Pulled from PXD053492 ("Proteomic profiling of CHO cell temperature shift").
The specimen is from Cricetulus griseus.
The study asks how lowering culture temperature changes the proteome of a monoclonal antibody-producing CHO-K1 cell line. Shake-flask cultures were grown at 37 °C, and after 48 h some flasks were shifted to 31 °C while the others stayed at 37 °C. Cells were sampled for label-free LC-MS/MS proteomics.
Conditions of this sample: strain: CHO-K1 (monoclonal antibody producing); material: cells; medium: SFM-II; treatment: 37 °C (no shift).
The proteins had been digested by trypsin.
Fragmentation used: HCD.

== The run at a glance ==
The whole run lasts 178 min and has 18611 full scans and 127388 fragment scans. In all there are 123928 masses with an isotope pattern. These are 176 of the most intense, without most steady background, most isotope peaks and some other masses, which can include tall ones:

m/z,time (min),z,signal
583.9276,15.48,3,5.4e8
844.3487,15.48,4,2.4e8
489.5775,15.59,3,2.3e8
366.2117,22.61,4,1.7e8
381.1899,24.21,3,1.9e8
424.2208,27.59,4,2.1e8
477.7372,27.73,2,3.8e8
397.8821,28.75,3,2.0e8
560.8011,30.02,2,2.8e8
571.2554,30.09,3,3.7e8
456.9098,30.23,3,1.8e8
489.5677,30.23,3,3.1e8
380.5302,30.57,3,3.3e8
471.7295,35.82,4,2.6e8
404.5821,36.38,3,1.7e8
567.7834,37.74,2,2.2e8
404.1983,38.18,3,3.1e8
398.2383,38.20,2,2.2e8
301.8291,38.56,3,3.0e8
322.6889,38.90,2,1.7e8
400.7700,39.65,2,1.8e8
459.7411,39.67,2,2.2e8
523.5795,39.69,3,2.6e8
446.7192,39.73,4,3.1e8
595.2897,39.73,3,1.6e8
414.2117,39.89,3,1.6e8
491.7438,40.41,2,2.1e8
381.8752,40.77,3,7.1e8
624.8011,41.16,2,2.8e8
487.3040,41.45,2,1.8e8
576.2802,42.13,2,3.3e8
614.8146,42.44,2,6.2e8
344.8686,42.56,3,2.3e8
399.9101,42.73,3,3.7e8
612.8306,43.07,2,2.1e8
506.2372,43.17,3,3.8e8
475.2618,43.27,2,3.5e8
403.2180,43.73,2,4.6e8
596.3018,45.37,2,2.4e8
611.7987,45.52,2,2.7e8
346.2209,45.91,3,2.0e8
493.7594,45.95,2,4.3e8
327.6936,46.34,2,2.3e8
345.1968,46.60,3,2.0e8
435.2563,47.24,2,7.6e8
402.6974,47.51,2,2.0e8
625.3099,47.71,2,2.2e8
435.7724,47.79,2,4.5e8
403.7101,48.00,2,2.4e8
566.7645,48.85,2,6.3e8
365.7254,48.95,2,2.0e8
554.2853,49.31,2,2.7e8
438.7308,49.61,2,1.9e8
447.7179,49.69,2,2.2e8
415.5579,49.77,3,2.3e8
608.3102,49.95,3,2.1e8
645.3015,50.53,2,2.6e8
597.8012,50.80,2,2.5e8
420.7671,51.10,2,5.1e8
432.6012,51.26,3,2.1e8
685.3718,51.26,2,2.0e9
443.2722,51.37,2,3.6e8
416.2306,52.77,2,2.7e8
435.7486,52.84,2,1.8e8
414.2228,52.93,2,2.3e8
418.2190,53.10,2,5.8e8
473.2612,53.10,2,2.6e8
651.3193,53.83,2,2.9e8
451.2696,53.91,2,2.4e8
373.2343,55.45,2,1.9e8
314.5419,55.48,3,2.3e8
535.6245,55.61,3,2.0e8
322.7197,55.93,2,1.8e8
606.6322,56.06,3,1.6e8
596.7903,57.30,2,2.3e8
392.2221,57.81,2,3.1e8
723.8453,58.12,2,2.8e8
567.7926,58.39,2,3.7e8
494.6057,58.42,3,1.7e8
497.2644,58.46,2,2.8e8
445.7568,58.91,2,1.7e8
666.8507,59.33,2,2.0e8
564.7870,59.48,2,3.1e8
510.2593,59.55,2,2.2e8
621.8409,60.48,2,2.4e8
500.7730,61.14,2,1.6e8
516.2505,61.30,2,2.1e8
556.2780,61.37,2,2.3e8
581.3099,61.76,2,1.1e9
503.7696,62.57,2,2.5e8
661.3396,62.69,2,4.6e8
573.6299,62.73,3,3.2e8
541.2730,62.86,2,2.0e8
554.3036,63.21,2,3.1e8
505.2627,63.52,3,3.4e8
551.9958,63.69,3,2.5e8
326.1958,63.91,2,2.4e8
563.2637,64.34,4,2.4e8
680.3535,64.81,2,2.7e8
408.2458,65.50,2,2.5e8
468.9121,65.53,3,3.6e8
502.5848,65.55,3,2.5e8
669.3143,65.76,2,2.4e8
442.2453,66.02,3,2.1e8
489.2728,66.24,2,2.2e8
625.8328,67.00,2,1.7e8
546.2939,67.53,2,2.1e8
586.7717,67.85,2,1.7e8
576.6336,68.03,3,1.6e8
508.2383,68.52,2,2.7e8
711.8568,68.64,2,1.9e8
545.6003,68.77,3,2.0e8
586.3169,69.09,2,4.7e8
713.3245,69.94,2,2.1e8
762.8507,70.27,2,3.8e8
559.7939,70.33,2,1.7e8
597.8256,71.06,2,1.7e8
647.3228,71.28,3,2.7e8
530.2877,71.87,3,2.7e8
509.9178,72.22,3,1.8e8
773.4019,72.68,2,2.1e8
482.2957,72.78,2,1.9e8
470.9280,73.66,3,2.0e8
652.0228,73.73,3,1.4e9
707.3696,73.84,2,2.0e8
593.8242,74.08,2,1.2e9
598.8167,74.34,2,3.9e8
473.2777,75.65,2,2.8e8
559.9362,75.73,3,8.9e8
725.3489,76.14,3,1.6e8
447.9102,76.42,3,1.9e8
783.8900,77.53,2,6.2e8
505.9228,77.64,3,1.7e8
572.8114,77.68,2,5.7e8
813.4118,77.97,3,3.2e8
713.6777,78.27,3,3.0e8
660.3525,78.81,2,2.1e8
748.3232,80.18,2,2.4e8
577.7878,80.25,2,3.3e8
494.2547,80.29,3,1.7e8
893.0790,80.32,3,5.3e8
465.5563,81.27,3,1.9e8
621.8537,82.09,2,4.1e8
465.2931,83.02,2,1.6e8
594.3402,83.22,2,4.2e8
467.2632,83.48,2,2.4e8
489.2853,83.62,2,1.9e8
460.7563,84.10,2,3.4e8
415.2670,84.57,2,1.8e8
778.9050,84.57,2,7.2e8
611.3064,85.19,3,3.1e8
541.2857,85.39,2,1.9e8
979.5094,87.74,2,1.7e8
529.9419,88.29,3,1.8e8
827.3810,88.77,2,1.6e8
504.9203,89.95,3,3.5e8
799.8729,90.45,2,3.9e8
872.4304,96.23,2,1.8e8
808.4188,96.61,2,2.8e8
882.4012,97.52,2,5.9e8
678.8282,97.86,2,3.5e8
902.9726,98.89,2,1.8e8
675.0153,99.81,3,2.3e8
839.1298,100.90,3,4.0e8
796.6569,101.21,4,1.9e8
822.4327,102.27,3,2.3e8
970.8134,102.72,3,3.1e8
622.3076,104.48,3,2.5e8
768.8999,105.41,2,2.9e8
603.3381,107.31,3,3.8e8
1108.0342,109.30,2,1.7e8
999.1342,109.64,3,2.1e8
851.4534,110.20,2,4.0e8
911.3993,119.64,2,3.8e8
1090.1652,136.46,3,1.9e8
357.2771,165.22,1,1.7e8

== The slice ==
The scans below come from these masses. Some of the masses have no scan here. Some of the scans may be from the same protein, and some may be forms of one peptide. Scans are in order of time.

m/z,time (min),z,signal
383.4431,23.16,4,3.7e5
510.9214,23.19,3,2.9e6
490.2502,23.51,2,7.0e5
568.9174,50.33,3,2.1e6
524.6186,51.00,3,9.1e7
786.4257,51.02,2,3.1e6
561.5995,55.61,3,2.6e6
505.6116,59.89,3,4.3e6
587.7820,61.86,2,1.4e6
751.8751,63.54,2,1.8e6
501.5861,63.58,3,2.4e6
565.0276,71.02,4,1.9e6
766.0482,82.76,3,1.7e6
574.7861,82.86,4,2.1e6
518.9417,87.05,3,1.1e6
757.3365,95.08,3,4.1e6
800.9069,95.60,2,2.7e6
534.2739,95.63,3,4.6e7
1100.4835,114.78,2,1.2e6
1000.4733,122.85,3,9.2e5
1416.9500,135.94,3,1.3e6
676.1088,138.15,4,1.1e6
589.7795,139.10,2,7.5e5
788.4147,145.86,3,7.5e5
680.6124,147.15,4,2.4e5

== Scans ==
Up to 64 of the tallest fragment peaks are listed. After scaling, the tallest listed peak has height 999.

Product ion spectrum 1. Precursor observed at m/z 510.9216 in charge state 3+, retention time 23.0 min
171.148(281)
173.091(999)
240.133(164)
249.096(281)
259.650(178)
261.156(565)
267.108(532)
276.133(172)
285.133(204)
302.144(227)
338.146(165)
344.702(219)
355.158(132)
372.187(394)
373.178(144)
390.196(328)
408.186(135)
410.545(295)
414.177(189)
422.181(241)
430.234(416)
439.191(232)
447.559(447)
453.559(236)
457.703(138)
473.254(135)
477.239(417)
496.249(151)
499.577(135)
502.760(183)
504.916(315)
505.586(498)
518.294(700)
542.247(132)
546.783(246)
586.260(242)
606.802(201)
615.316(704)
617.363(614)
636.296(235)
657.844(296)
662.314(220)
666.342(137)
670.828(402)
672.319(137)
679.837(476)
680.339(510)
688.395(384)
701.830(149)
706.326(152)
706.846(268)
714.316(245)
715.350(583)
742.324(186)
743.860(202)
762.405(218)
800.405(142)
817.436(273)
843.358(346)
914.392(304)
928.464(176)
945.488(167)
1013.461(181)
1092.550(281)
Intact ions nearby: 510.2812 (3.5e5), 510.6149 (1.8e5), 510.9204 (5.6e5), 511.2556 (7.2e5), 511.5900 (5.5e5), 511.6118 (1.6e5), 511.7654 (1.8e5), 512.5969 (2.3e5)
Rank 1: TAEHFQEAVKENK, probability 99%
What each peak is: 173.09 is b2; 249.10 is internal-EH-18; 259.65 is y4(2+); 261.16 is y2; 267.11 is internal-EH; 276.13 is internal-FQ; 285.13 is internal-HF; 338.15 is internal-AEH; 344.70 is y6(2+); 372.19 is y3-18; 373.18 is y3-17; 390.20 is y3; 410.55 is y10(3+); 414.18 is internal-EHF; 422.18 is b7(2+); 439.19 is b4; 453.56 is y11(3+); 457.70 is b8(2+); 473.25 is y8(2+); 477.24 is y12(3+); 504.92 is p-18(3+); 518.29 is y4; 546.78 is y9(2+); 586.26 is b5; 606.80 is y10-17(2+); 615.32 is y10(2+); 617.36 is y5; 670.83 is y11-18(2+); 679.84 is y11(2+); 680.34 is y11(2+) isotope; 688.40 is y6; 706.85 is y12-17(2+); 714.32 is b6; 715.35 is y12(2+); 800.41 is y7-17; 817.44 is y7; 843.36 is b7; 914.39 is b8; 928.46 is y8-17; 945.49 is y8; 1013.46 is b9; 1092.55 is y9

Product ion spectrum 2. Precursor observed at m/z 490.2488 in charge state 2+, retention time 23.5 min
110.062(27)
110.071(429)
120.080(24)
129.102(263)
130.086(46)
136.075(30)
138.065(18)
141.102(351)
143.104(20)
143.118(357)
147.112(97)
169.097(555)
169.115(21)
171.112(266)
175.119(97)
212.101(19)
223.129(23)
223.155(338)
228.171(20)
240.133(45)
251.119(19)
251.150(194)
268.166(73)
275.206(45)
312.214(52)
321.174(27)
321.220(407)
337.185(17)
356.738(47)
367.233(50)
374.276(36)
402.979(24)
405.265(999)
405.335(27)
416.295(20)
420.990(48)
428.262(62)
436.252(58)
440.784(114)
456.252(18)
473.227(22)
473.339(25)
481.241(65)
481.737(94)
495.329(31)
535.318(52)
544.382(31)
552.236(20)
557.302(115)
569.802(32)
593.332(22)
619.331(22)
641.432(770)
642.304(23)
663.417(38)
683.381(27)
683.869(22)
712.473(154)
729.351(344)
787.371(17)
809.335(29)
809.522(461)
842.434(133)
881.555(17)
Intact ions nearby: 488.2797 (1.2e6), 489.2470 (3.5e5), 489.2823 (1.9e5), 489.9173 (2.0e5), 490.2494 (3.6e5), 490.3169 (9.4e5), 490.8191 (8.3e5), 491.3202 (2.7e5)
Rank 1: HIGDEPVGR, probability 98%
What each peak is: 110.07 is imm(H); 175.12 is y1; 212.10 is b4(2+); 223.16 is a2; 251.15 is b2; 428.26 is y4; 481.24 is p-18(2+); 481.74 is p-17(2+); 552.24 is b5; 557.30 is y5; 729.35 is y7; 787.37 is b8-18; 842.43 is y8

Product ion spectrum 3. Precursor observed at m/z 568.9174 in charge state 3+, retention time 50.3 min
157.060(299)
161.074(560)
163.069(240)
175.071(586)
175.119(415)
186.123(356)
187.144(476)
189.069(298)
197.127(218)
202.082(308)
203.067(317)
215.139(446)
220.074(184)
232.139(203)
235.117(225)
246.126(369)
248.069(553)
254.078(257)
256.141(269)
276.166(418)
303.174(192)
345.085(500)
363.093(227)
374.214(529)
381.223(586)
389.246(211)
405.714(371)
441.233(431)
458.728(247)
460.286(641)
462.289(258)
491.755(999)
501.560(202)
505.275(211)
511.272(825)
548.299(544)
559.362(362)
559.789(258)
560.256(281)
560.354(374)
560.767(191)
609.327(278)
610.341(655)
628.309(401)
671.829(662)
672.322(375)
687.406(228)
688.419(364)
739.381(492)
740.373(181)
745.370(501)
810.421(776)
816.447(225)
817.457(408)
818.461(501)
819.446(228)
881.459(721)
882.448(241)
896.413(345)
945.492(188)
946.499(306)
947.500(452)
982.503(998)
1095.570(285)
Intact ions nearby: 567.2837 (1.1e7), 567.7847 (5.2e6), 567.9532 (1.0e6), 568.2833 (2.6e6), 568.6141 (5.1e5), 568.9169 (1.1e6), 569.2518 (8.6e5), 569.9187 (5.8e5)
Rank 1: DSC(cam)SC(cam)LTAAEVHAAGR, probability 99%
What each peak is: 175.07 is a2; 175.12 is y1; 187.14 is internal-LT-28; 197.13 is internal-LT-18; 203.07 is b2; 215.14 is internal-LT; 220.07 is internal-SC(cam)-28; 232.14 is y2; 248.07 is internal-SC(cam); 256.14 is y5(2+); 303.17 is y3; 345.09 is b3-18; 363.09 is b3; 374.21 is y4; 405.71 is y8(2+); 441.23 is y9(2+); 491.76 is y10(2+); 511.27 is y5; 548.30 is y11(2+); 610.34 is y6; 628.31 is y12(2+); 671.83 is y13(2+); 739.38 is y7; 810.42 is y8; 881.46 is y9; 982.50 is y10

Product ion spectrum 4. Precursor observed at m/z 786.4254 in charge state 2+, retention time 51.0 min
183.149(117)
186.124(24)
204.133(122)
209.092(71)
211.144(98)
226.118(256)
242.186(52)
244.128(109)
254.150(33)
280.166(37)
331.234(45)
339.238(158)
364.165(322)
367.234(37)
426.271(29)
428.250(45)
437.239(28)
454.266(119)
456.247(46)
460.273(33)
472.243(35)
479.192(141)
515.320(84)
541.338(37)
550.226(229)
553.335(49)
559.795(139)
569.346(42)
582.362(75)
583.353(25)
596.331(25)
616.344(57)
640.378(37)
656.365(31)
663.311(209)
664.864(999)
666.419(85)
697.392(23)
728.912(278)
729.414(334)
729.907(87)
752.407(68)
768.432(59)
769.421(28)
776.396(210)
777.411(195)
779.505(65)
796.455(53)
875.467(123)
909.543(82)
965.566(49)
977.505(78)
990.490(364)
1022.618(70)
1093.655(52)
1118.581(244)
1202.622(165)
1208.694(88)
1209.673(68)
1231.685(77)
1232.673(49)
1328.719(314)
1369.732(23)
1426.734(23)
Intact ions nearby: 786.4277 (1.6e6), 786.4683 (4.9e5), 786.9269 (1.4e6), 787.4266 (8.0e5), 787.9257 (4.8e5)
Rank 1: DKPLKDVIIADC(cam)GK, probability 99%
What each peak is: 183.15 is internal-PL-28; 186.12 is y2-18; 204.13 is y2; 211.14 is internal-PL; 226.12 is b2-18; 242.19 is internal-LK; 244.13 is b2; 339.24 is internal-KPL; 364.17 is y3; 426.27 is a4; 437.24 is b4-17; 454.27 is b4; 479.19 is y4; 550.23 is y5; 553.34 is internal-PLKDV; 559.80 is y10(2+); 582.36 is b5; 596.33 is b11-17(2+); 616.34 is y11(2+); 663.31 is y6; 664.86 is y12(2+); 666.42 is internal-PLKDVI; 697.39 is b6; 728.91 is y13(2+); 729.41 is y13(2+) isotope; 776.40 is y7; 777.41 is p-18(2+); 796.46 is b7; 875.47 is y8; 909.54 is b8; 990.49 is y9; 1022.62 is b9; 1093.66 is b10; 1118.58 is y10; 1208.69 is b11; 1231.69 is y11; 1328.72 is y12

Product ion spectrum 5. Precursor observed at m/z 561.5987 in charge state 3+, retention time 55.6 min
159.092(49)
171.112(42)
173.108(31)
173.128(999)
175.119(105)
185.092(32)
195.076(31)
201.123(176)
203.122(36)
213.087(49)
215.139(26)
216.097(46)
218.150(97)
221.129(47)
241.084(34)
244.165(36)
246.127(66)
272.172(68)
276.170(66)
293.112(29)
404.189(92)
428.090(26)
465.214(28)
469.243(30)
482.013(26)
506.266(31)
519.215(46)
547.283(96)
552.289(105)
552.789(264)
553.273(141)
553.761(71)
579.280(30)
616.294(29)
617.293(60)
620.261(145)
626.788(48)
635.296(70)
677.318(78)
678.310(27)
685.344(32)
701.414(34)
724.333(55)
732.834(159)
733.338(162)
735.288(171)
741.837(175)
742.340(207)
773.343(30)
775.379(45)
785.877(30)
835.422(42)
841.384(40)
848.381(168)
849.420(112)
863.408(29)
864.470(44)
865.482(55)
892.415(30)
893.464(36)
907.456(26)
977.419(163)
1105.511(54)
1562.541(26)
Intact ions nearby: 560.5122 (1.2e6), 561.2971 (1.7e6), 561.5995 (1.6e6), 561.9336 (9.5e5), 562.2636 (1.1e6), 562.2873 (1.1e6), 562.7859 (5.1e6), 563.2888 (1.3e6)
Rank 1: SIETFKEIDTDNDR, probability 99%
What each peak is: 173.13 is a2; 175.12 is y1; 201.12 is b2; 276.17 is internal-FK; 404.19 is y3; 519.22 is y4; 620.26 is y5; 626.79 is y10(2+); 677.32 is y11(2+); 732.83 is y12-18(2+); 733.34 is y12-18(2+) isotope; 735.29 is y6; 741.84 is y12(2+); 742.34 is y12(2+) isotope; 835.42 is b7; 848.38 is y7; 977.42 is y8; 1105.51 is y9

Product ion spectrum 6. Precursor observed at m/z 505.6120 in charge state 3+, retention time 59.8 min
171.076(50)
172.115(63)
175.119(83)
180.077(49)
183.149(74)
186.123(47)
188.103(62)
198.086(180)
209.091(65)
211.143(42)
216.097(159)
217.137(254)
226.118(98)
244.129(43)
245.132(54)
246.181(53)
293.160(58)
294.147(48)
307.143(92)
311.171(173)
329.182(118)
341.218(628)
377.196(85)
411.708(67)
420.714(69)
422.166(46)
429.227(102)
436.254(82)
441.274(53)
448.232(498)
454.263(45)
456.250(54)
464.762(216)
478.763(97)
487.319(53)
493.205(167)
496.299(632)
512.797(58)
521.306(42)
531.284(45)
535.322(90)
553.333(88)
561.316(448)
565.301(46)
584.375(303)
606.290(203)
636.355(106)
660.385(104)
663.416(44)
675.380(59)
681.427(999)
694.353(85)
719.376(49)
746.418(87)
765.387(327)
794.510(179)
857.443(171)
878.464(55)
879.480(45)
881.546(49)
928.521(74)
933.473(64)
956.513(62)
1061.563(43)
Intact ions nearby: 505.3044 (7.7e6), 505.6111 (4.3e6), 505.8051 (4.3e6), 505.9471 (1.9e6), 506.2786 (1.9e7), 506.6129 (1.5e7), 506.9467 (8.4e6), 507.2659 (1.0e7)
Relative to scan 4, the neutral mass is about 57.02 Da lighter. Shared peaks include scan 4's b2 and b4. Moved by the same mass: that scan's y3 to 307.14, y4 to 422.17, y5 to 493.21, y6 to 606.29, y7 to 719.38.
Rank 1: DKPLKDVIIADCGK, probability 90%
What each peak is: 186.12 is y2-18; 226.12 is b2-18; 244.13 is b2; 307.14 is y3; 422.17 is y4; 436.25 is b4-18; 454.26 is b4; 493.21 is y5; 531.28 is y10(2+); 606.29 is y6; 636.36 is y12(2+); 719.38 is y7; 933.47 is y9; 1061.56 is y10

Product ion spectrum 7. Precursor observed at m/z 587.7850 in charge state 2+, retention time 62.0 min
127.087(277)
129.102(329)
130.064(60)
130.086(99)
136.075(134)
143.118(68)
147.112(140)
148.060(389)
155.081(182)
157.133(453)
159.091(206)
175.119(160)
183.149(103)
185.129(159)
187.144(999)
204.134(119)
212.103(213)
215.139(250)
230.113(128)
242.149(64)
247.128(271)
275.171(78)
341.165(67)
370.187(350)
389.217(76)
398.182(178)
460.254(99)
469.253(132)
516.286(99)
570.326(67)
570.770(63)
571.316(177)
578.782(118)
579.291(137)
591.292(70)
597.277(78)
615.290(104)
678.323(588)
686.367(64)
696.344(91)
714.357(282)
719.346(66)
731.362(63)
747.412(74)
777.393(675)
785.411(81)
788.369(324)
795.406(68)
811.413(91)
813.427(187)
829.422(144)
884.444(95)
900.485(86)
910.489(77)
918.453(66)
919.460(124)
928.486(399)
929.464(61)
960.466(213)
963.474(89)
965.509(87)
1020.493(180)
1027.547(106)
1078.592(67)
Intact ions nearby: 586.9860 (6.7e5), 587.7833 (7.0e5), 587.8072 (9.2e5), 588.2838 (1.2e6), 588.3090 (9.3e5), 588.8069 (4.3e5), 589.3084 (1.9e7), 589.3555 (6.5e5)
Rank 1: GPGWVSMANAGK, probability 99%
What each peak is: 127.09 is a2; 129.10 is y1-18; 130.09 is y1-17; 147.11 is y1; 155.08 is b2; 159.09 is imm(W); 204.13 is y2; 212.10 is b3; 275.17 is y3; 370.19 is a4; 389.22 is y4; 398.18 is b4; 460.25 is y5; 578.78 is p-18(2+); 591.29 is y6; 678.32 is y7; 777.39 is y8; 963.47 is y9; 1020.49 is y10

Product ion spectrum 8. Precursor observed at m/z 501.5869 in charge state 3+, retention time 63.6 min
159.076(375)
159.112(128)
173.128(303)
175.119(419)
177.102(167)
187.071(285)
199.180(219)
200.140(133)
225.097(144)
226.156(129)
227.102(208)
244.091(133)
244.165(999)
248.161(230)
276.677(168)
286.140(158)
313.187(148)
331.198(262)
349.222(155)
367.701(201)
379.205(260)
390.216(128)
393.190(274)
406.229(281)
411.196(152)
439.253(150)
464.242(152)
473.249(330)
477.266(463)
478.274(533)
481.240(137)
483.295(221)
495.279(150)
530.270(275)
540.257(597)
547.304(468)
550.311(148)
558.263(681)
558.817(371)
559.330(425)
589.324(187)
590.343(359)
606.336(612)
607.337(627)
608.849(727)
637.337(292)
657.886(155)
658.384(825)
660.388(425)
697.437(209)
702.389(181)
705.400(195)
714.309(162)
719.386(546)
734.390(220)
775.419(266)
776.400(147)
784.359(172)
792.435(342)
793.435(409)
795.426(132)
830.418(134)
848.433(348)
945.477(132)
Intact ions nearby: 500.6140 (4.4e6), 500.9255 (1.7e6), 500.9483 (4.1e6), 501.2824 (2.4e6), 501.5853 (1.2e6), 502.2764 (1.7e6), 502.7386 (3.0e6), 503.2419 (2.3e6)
Rank 1: HSVSFPEELASATK, probability 99%
What each peak is: 225.10 is b2; 248.16 is y2; 393.19 is b4-18; 406.23 is y4; 411.20 is b4; 464.24 is y9-18(2+); 473.25 is y9(2+); 477.27 is y5; 530.27 is a5; 540.26 is b5-18; 558.26 is b5; 590.34 is y6; 719.39 is y7; 784.36 is b7; 830.42 is y8-18; 848.43 is y8; 945.48 is y9
Probable second peptide in the scan: PSKGPLQSVQVFGR, charge 3, m/z 500.61; its peaks: 175.12 is y1; 313.19 is b3; 379.21 is y3; 478.27 is y4; 606.34 is y5; 705.40 is y6; 792.44 is y7

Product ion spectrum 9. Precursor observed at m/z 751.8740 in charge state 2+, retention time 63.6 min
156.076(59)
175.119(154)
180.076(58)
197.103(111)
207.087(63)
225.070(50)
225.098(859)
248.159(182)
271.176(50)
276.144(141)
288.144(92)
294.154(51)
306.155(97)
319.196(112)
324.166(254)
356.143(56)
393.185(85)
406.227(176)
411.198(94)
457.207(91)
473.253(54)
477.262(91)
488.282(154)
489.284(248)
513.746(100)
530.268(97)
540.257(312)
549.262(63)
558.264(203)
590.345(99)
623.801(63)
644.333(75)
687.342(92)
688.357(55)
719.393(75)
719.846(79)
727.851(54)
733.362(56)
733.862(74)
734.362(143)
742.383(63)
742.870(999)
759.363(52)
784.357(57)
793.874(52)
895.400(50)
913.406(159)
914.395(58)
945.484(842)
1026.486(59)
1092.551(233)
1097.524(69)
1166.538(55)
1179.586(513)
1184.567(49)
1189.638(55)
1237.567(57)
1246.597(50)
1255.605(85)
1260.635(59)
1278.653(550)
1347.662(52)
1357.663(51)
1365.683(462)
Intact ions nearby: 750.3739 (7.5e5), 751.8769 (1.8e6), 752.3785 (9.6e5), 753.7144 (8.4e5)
Same neutral mass as scan 8, at another charge and at about the same time. The peaks in common include that scan's b7, y2, y4, y5, y6, y7, y9 and y9(2+).
Rank 1: HSVSFPEELASATK, probability 99%
What each peak is: 197.10 is a2; 207.09 is b2-18; 225.10 is b2; 248.16 is y2; 306.16 is b3-18; 319.20 is y3; 324.17 is b3; 356.14 is internal-PEE; 393.19 is b4-18; 406.23 is y4; 411.20 is b4; 457.21 is b8(2+); 473.25 is y9(2+); 477.26 is y5; 513.75 is b9(2+); 530.27 is a5; 540.26 is b5-18; 549.26 is b10(2+); 558.26 is b5; 590.35 is y6; 719.39 is y7; 742.87 is p-18(2+); 784.36 is b7; 895.40 is b8-18; 913.41 is b8; 945.48 is y9; 1026.49 is b9; 1092.55 is y10; 1097.52 is b10; 1166.54 is b11-18; 1179.59 is y11; 1184.57 is b11; 1237.57 is b12-18; 1255.61 is b12; 1260.64 is y12-18; 1278.65 is y12; 1347.66 is y13-18; 1365.68 is y13

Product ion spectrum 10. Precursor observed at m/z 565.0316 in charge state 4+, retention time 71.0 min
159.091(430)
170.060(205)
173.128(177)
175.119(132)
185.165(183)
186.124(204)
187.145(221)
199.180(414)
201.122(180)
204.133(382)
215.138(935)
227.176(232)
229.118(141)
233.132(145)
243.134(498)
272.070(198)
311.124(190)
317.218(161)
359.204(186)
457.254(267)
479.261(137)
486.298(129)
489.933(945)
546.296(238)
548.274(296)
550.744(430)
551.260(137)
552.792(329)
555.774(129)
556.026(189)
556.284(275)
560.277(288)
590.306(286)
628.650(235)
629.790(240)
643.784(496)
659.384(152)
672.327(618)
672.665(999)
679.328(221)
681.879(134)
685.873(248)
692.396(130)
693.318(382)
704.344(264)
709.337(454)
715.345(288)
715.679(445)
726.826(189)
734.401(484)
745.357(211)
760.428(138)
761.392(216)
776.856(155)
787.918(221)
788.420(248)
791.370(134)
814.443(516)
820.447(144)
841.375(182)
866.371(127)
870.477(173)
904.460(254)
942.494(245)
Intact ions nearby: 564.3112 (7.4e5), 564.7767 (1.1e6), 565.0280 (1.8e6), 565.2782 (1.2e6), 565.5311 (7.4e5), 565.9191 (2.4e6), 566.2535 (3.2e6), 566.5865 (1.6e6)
Rank 1: LEMDGHLNKDFHQEVFLGK, probability 99%
What each peak is: 186.12 is y2-18; 204.13 is y2; 215.14 is a2; 243.13 is b2; 317.22 is y3; 479.26 is y8(2+); 552.79 is y9(2+); 590.31 is y15(3+); 628.65 is y16(3+); 672.33 is y17(3+); 672.67 is y17(3+) isotope; 692.40 is y6; 704.34 is b18(3+); 715.35 is y18(3+); 715.68 is y18(3+) isotope; 787.92 is y13(2+); 788.42 is y13(2+) isotope; 820.45 is y7

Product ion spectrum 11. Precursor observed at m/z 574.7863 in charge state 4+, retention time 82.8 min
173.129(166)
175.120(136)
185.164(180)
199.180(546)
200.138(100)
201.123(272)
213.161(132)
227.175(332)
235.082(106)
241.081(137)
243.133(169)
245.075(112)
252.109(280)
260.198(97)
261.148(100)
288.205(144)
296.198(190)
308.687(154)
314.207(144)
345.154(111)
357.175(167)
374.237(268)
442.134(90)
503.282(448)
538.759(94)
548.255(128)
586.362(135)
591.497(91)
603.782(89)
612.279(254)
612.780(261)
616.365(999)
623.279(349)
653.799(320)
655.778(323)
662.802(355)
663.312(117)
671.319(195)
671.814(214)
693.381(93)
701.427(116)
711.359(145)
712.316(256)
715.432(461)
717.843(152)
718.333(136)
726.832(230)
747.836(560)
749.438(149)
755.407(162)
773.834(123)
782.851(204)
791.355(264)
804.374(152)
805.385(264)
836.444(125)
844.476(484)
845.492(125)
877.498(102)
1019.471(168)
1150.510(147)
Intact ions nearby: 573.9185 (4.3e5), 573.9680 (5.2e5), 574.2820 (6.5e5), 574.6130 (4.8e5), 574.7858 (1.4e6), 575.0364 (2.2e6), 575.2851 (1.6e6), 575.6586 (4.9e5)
Rank 1: NHEELKVDEETQEVLENLK, probability 99%
What each peak is: 185.16 is internal-VL-28; 213.16 is internal-VL; 235.08 is b2-17; 243.13 is internal-EL; 245.08 is internal-DE; 252.11 is b2; 260.20 is y2; 308.69 is y5(2+); 357.18 is internal-QEV; 374.24 is y3; 503.28 is y4; 612.28 is b10(2+); 612.78 is b10(2+) isotope; 616.37 is y5; 623.28 is b5; 653.80 is b11-18(2+); 662.80 is b11(2+); 715.43 is y6; 726.83 is b12(2+); 791.36 is b13(2+); 844.48 is y7

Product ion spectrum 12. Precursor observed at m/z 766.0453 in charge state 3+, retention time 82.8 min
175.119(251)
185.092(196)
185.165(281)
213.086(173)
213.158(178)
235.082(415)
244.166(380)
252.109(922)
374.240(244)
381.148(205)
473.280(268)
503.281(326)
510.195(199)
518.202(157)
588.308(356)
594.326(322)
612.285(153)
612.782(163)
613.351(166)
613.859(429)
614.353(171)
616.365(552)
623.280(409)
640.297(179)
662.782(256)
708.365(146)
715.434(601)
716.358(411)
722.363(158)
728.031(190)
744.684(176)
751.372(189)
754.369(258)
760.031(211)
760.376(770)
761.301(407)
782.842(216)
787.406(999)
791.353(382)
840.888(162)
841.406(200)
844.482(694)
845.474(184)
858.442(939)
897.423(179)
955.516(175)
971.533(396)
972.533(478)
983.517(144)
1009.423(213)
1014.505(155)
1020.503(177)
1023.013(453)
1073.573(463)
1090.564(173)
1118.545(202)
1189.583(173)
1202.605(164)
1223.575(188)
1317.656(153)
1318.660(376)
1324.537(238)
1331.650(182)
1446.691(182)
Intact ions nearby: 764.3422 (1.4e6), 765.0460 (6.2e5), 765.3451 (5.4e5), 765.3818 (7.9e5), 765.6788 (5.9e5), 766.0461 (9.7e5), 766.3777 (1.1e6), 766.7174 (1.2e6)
The same neutral mass as scan 11, in a different charge state and at about the same time. Shared peaks include scan 11's b5, b10(2+), b13(2+), y3, y4, y5, y6 and y7.
Rank 1: NHEELKVDEETQEVLENLK, probability 99%
What each peak is: 185.17 is internal-VL-28; 213.16 is internal-VL; 235.08 is b2-17; 252.11 is b2; 374.24 is y3; 381.15 is b3; 503.28 is y4; 510.20 is b4; 612.29 is b10(2+); 612.78 is b10(2+) isotope; 616.37 is y5; 623.28 is b5; 715.43 is y6; 728.03 is y18(3+); 751.37 is b6; 760.03 is p-18(3+); 760.38 is p-17(3+); 782.84 is b13-17(2+); 791.35 is b13(2+); 840.89 is b14(2+); 844.48 is y7; 897.42 is b15(2+); 955.52 is y8-17; 972.53 is y8; 1014.51 is y17-17(2+); 1023.01 is y17(2+); 1073.57 is y9; 1202.61 is y10; 1223.58 is b10; 1331.65 is y11; 1446.69 is y12

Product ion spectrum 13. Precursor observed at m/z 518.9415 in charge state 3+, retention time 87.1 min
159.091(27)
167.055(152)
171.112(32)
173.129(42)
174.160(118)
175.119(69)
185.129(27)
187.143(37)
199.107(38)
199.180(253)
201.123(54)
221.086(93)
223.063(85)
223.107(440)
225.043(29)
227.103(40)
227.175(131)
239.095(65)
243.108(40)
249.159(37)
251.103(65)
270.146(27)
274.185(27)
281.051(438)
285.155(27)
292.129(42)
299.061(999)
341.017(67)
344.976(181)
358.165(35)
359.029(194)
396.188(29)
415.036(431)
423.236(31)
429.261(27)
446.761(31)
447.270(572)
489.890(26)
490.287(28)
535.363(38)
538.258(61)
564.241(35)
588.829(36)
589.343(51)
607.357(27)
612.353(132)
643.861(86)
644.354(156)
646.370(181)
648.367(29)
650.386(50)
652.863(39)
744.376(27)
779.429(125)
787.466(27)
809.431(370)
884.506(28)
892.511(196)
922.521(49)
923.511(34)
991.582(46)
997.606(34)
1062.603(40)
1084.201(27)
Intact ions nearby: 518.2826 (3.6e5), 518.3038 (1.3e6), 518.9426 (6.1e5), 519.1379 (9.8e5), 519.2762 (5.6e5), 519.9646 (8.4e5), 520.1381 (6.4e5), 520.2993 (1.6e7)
Rank 1: SYQNAVLEDIFKK, probability 99%
What each peak is: 223.11 is a2; 251.10 is b2; 446.76 is y7(2+); 535.36 is y4; 564.24 is b5; 588.83 is y10(2+); 643.86 is y11-18(2+); 644.35 is y11-17(2+); 650.39 is y5; 652.86 is y11(2+); 779.43 is y6; 892.51 is y7; 991.58 is y8

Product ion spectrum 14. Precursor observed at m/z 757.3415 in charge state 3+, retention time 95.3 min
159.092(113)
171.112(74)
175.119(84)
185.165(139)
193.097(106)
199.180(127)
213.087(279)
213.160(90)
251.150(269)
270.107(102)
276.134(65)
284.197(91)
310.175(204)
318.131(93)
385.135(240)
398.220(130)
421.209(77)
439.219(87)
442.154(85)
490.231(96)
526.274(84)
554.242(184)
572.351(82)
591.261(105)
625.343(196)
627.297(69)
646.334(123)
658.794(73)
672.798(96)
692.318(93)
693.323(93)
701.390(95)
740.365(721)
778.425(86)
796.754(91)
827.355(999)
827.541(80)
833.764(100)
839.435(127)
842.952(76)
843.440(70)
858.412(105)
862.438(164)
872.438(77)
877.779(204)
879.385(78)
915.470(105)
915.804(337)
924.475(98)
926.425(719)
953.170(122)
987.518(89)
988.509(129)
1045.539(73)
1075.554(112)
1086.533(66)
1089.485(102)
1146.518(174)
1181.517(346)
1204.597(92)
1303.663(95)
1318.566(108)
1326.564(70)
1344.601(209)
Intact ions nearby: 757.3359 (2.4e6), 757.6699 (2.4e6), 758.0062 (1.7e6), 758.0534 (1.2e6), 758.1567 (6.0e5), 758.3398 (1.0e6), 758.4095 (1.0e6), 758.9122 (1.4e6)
Rank 1: LHFGAVDPDGDGYVSWDEYK, probability 90%
What each peak is: 159.09 is imm(W); 171.11 is internal-AV; 213.09 is internal-DP; 251.15 is b2; 270.11 is internal-PDG; 276.13 is internal-FGA; 310.18 is y2; 385.14 is internal-DPDG; 398.22 is b3; 421.21 is y3-18; 439.22 is y3; 442.15 is internal-PDGDG; 526.27 is b5; 554.24 is y4; 591.26 is b12(2+); 625.34 is b6; 672.80 is b13(2+); 740.37 is b7; 827.36 is y6; 926.43 is y7; 1089.49 is y8; 1146.52 is y9; 1181.52 is b12; 1318.57 is y11; 1326.56 is b13-18; 1344.60 is b13

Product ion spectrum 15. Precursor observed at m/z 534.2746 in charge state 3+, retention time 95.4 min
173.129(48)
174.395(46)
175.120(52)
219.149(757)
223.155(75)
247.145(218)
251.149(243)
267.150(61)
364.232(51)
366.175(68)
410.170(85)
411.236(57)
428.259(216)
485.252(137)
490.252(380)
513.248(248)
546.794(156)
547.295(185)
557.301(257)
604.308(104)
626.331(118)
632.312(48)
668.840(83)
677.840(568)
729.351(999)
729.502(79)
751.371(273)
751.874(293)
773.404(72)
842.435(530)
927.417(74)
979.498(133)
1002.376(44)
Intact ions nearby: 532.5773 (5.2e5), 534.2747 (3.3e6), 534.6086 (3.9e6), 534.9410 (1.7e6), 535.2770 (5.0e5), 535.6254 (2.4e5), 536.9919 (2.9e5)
Relative to scan 2, the neutral mass is about 621.32 Da heavier. The peaks in common include scan 2's y1, y4, y5, y7 and y8.
Rank 1: VFFDLHIGDEPVGR, probability 99%
What each peak is: 175.12 is y1; 219.15 is a2; 223.16 is internal-LH-28; 247.15 is b2; 251.15 is internal-LH; 364.23 is internal-LHI; 366.18 is internal-DLH; 410.17 is internal-FFD; 411.24 is y4-17; 428.26 is y4; 490.25 is y9(2+); 513.25 is internal-FDLH; 546.79 is y10(2+); 547.30 is y10(2+) isotope; 557.30 is y5; 604.31 is y11(2+); 668.84 is y12-18(2+); 677.84 is y12(2+); 729.35 is y7; 751.37 is y13(2+); 751.87 is y13(2+) isotope; 842.44 is y8; 979.50 is y9

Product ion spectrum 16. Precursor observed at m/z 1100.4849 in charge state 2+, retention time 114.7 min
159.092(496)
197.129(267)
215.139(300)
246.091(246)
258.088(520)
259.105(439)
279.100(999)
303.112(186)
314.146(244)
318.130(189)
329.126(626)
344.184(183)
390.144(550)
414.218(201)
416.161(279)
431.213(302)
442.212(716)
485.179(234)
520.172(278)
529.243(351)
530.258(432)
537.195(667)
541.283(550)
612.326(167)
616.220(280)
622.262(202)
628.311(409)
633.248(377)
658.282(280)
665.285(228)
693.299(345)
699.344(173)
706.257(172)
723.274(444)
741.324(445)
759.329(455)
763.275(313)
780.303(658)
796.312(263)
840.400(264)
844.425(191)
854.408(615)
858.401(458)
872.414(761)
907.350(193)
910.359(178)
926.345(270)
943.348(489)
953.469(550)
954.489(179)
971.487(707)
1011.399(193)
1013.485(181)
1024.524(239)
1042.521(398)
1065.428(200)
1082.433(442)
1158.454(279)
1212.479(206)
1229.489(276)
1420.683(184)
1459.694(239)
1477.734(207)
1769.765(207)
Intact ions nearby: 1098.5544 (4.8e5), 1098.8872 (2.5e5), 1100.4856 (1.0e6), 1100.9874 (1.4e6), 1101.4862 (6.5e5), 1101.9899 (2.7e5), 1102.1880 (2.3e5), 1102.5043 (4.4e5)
Rank 1: LTESPC(cam)ALVASQYGWSGNME, probability 99%
What each peak is: 159.09 is imm(W); 197.13 is b2-18; 215.14 is b2; 246.09 is internal-NM; 258.09 is internal-PC(cam); 259.11 is internal-SGN; 279.10 is y2; 303.11 is internal-GNM; 318.13 is internal-TES; 329.13 is internal-PC(cam)A; 344.18 is b3; 390.14 is internal-SGNM; 416.16 is internal-SPC(cam)A; 431.21 is b4; 442.21 is internal-PC(cam)AL; 520.17 is y5-17; 537.20 is y5; 541.28 is internal-PC(cam)ALV; 706.26 is y6-17; 723.27 is y6; 741.32 is b7-18; 759.33 is b7; 763.28 is y7-17; 780.30 is y7; 844.43 is a8; 854.41 is b8-18; 872.41 is b8; 926.35 is y8-17; 943.35 is y8; 953.47 is b9-18; 971.49 is b9; 1024.52 is b10-18; 1042.52 is b10; 1158.45 is y10; 1212.48 is y11-17; 1229.49 is y11; 1420.68 is b13; 1459.69 is b14-18; 1769.77 is y16

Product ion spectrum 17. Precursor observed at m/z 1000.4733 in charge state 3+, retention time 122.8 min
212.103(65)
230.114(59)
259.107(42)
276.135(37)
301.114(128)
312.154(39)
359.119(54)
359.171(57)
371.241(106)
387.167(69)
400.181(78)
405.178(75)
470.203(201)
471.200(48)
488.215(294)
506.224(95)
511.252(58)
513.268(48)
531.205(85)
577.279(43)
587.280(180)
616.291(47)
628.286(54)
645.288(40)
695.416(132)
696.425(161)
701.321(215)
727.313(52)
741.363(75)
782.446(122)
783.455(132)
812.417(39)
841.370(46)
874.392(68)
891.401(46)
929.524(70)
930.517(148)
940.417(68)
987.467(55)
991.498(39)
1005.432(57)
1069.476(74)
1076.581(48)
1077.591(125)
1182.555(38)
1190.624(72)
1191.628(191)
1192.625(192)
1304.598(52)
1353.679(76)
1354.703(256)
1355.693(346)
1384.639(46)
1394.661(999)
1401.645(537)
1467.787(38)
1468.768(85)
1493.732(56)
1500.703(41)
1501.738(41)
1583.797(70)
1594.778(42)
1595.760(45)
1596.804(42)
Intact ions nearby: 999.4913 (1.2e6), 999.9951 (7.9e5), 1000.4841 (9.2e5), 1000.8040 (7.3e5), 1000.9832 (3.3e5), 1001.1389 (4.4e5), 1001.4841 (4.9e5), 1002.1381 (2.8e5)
Rank 1: DGQVLDLADNTQTQVPLGENWQDEWK, probability 90%
What each peak is: 301.11 is b3; 400.18 is b4; 511.25 is internal-PLGEN; 513.27 is b5; 628.29 is b6; 701.32 is y11(2+); 741.36 is b7; 812.42 is b8; 891.40 is y6; 1005.43 is y7; 1304.60 is y10; 1384.64 is y11-17; 1401.65 is y11; 1500.70 is y12
Probable second peptide in the scan: ATENDIYNFFSPLNPVR, charge 2, m/z 998.99; its peaks: 371.24 is y3; 531.21 is b5; 695.42 is y6; 782.45 is y7; 929.52 is y8; 1076.58 is y9; 1190.62 is y10

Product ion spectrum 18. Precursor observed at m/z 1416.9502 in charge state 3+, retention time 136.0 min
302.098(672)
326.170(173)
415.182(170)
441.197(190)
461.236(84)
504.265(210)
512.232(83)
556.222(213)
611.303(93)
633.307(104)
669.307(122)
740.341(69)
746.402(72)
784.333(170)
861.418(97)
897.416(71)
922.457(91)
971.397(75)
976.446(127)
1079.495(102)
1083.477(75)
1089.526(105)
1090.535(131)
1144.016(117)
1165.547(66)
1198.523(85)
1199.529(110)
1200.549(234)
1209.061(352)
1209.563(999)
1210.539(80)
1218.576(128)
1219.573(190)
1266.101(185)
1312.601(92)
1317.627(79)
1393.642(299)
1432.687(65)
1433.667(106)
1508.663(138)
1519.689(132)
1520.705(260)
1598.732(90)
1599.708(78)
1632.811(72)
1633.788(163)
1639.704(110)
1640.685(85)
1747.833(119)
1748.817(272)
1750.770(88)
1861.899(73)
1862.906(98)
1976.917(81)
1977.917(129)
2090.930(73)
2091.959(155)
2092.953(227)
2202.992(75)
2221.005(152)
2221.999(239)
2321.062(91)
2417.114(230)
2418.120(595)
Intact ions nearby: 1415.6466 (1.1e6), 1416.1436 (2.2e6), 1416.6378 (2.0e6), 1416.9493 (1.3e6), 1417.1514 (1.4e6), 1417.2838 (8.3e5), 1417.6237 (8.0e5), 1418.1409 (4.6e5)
Rank 1: EFEELIDSNHDGIVTMEELENYMDPMNEYNALNEAK picked at isotope +2, probability 50%
What each peak is: 461.24 is y4; 922.46 is y8; 1165.55 is y10; 1393.64 is y12; 1508.66 is y13; 1598.73 is b14; 1639.70 is y14

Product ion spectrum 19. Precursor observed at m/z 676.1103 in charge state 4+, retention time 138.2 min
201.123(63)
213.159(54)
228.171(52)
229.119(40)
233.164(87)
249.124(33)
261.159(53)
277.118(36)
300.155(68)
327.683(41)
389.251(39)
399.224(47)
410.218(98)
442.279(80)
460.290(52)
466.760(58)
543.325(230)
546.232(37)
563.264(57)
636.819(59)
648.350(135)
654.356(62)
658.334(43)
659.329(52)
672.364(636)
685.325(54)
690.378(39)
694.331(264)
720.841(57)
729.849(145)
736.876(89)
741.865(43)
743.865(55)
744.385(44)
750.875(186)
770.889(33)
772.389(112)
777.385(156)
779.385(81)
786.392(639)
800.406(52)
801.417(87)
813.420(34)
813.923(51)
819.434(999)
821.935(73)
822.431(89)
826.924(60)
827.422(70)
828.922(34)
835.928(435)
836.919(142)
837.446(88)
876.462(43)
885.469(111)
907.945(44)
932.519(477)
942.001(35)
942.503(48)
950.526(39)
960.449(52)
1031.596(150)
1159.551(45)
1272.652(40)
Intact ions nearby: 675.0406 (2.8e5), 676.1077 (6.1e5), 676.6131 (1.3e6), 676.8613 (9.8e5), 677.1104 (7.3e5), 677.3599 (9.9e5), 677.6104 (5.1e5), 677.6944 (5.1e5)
Rank 1: VKEDEDDKTVLDLAVVLFET(-h2o)ATLR, probability 85%
What each peak is: 201.12 is internal-TV; 213.16 is internal-VL; 228.17 is b2; 229.12 is internal-LD; 233.16 is internal-LF-28; 249.12 is internal-FE-28; 261.16 is internal-LF; 277.12 is internal-FE; 300.16 is internal-DLA; 327.68 is y6-18(2+); 389.25 is y3; 399.22 is internal-DLAV; 410.22 is y7(2+); 442.28 is y4-18; 460.29 is y4; 466.76 is y8(2+); 543.33 is y5; 636.82 is b11(2+); 654.36 is y6-18; 672.36 is y6; 685.33 is b12-18(2+); 694.33 is b12(2+); 741.87 is b13-18(2+); 750.88 is b13(2+); 777.39 is b14-18(2+); 786.39 is b14(2+); 801.42 is y7-18; 819.43 is y7; 826.92 is b15-18(2+); 827.42 is b15-17(2+); 835.93 is b15(2+); 876.46 is b16-18(2+); 885.47 is b16(2+); 932.52 is y8; 942.00 is b17(2+); 942.50 is b17(2+) isotope; 1031.60 is y9; 1159.55 is b10

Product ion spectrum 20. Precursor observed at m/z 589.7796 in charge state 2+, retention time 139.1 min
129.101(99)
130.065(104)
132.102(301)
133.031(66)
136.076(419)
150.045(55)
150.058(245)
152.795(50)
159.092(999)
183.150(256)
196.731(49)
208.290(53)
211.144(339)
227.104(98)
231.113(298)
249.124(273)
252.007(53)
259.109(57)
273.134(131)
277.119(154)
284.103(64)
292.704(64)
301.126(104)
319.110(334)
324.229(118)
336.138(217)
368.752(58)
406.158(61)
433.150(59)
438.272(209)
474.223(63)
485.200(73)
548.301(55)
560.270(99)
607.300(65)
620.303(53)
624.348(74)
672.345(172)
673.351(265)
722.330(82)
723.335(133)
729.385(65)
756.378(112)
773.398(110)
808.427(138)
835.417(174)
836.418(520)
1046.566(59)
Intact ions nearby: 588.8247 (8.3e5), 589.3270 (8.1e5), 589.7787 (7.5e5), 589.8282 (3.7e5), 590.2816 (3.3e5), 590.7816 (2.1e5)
Rank 1: EFEPLLNWM, probability 99%
What each peak is: 150.06 is y1; 159.09 is imm(W); 249.12 is a2; 259.11 is b2-18; 277.12 is b2; 324.23 is internal-PLL; 336.14 is y2; 406.16 is b3; 433.15 is y3-17; 438.27 is internal-PLLN; 485.20 is b4-18; 624.35 is internal-PLLNW; 729.39 is b6; 756.38 is y6-17; 773.40 is y6

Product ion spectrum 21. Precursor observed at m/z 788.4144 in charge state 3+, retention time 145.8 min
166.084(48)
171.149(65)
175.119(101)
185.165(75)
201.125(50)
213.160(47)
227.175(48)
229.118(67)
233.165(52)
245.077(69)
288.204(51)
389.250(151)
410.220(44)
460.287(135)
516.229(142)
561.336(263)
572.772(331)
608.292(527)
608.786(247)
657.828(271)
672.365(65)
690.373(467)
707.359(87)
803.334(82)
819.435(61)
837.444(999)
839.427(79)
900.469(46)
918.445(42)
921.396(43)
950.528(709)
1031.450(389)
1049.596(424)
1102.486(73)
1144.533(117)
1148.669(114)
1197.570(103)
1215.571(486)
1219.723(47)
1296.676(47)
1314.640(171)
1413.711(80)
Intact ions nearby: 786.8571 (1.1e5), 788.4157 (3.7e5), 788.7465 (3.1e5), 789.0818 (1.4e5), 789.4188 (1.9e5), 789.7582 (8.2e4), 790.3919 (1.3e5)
Rank 1: DEDDKTVLDLAVVLFETATLR, probability 99%
What each peak is: 175.12 is y1; 185.17 is internal-VL-28; 201.13 is internal-TV; 213.16 is internal-VL; 229.12 is internal-LD; 245.08 is b2; 288.20 is y2; 389.25 is y3; 410.22 is y7-18(2+); 460.29 is y4; 516.23 is b9(2+); 561.34 is y5; 572.77 is b10(2+); 608.29 is b11(2+); 657.83 is b12(2+); 672.37 is y6-18; 690.37 is y6; 707.36 is b13(2+); 803.33 is b7; 819.44 is y7-18; 837.44 is y7; 950.53 is y8; 1031.45 is b9; 1049.60 is y9; 1144.53 is b10; 1148.67 is y10; 1197.57 is b11-18; 1215.57 is b11; 1314.64 is b12; 1413.71 is b13

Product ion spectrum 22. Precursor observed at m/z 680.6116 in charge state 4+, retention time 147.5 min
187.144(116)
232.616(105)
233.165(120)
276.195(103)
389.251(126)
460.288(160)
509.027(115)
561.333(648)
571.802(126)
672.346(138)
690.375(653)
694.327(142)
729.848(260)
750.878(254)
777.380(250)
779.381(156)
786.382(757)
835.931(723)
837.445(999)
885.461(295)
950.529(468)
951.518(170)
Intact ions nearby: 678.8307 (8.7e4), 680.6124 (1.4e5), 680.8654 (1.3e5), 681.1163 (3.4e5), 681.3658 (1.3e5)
Compared with scan 19, this peptide measures about 18.01 Da heavier. The peaks in common include that scan's b12(2+), b13(2+), b14(2+), b15(2+), b16(2+), y3 and y4. Shifted by that mass: scan 19's y5 to 561.33, y6 to 690.38, y7 to 837.45, y8 to 950.53.
Rank 1: VKEDEDDKTVLDLAVVLFETATLR, probability 90%
What each peak is: 389.25 is y3; 460.29 is y4; 561.33 is y5; 690.38 is y6; 694.33 is b12(2+); 750.88 is b13(2+); 777.38 is b14-18(2+); 786.38 is b14(2+); 835.93 is b15(2+); 837.45 is y7; 885.46 is b16(2+); 950.53 is y8

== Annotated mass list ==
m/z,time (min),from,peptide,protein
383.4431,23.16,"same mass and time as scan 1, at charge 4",TAEHFQEAVKENK,45 kDa calcium-binding protein (A0A061IKQ5)
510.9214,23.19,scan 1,TAEHFQEAVKENK,45 kDa calcium-binding protein (A0A061IKQ5)
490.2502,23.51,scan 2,HIGDEPVGR,Ppib
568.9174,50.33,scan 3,DSC(cam)SC(cam)LTAAEVHAAGR,Axl
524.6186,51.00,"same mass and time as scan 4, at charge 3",DKPLKDVIIADC(cam)GK,Ppib
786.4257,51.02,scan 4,DKPLKDVIIADC(cam)GK,Ppib
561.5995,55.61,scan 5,SIETFKEIDTDNDR,Fkbp7
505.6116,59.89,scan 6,DKPLKDVIIADCGK,Ppib
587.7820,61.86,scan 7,GPGWVSMANAGK,Ppib
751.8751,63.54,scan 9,HSVSFPEELASATK,Apool
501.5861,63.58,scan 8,HSVSFPEELASATK,Apool
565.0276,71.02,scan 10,LEMDGHLNKDFHQEVFLGK,45 kDa calcium-binding protein (A0A061IKQ5)
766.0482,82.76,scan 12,NHEELKVDEETQEVLENLK,45 kDa calcium-binding protein (A0A061IKQ5)
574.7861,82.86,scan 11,NHEELKVDEETQEVLENLK,45 kDa calcium-binding protein (A0A061IKQ5)
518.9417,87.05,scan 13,SYQNAVLEDIFKK,Fkbp7
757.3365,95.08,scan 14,LHFGAVDPDGDGYVSWDEYK,45 kDa calcium-binding protein (A0A061IKQ5)
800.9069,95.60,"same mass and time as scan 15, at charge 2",VFFDLHIGDEPVGR,Ppib
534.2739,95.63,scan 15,VFFDLHIGDEPVGR,Ppib
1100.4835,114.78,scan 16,LTESPC(cam)ALVASQYGWSGNME,Hsp90b1
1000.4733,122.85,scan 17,DGQVLDLADNTQTQVPLGENWQDEWK,Axl
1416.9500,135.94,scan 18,EFEELIDSNHDGIVTMEELENYMDPMNEYNALNEAK picked at isotope +2 (uncertain),"45 kDa calcium-binding protein (A0A061IKQ5), if the peptide is right"
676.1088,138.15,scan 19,VKEDEDDKTVLDLAVVLFET(-h2o)ATLR,Hsp90b1
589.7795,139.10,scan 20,EFEPLLNWM,Hsp90b1
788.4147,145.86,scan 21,DEDDKTVLDLAVVLFETATLR,Hsp90b1
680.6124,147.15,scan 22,VKEDEDDKTVLDLAVVLFETATLR,Hsp90b1

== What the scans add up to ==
- Scans 1, 10, 11, 12 and 14: 4 peptides of 45 kDa calcium-binding protein (H671_2g6108, A0A061IKQ5). These scans cover residues 66-84, 163-195 and 215-233 of its 394 residues. Scan 18 may belong here too.
- Scans 2, 4, 6, 7 and 15: 4 peptides of Peptidyl-prolyl cis-trans isomerase (Ppib, G3H533). These scans cover residues 46-59, 134-145 and 191-204 of its 216 residues.
- Scans 3 and 17: 2 peptides of Tyrosine-protein kinase receptor UFO (Axl, A0A9J7GHS8). These scans cover residues 66-91 and 844-859 of its 888 residues.
- Scans 5 and 13: 2 peptides of peptidylprolyl isomerase (Fkbp7, A0A9J7G6D0). These scans cover residues 178-191 and 216-228 of its 250 residues.
- Scans 16, 19, 20, 21 and 22: 4 peptides of Endoplasmin (Hsp90b1, G3HQM6). These scans cover residues 614-622, 640-659 and 701-724 of its 803 residues.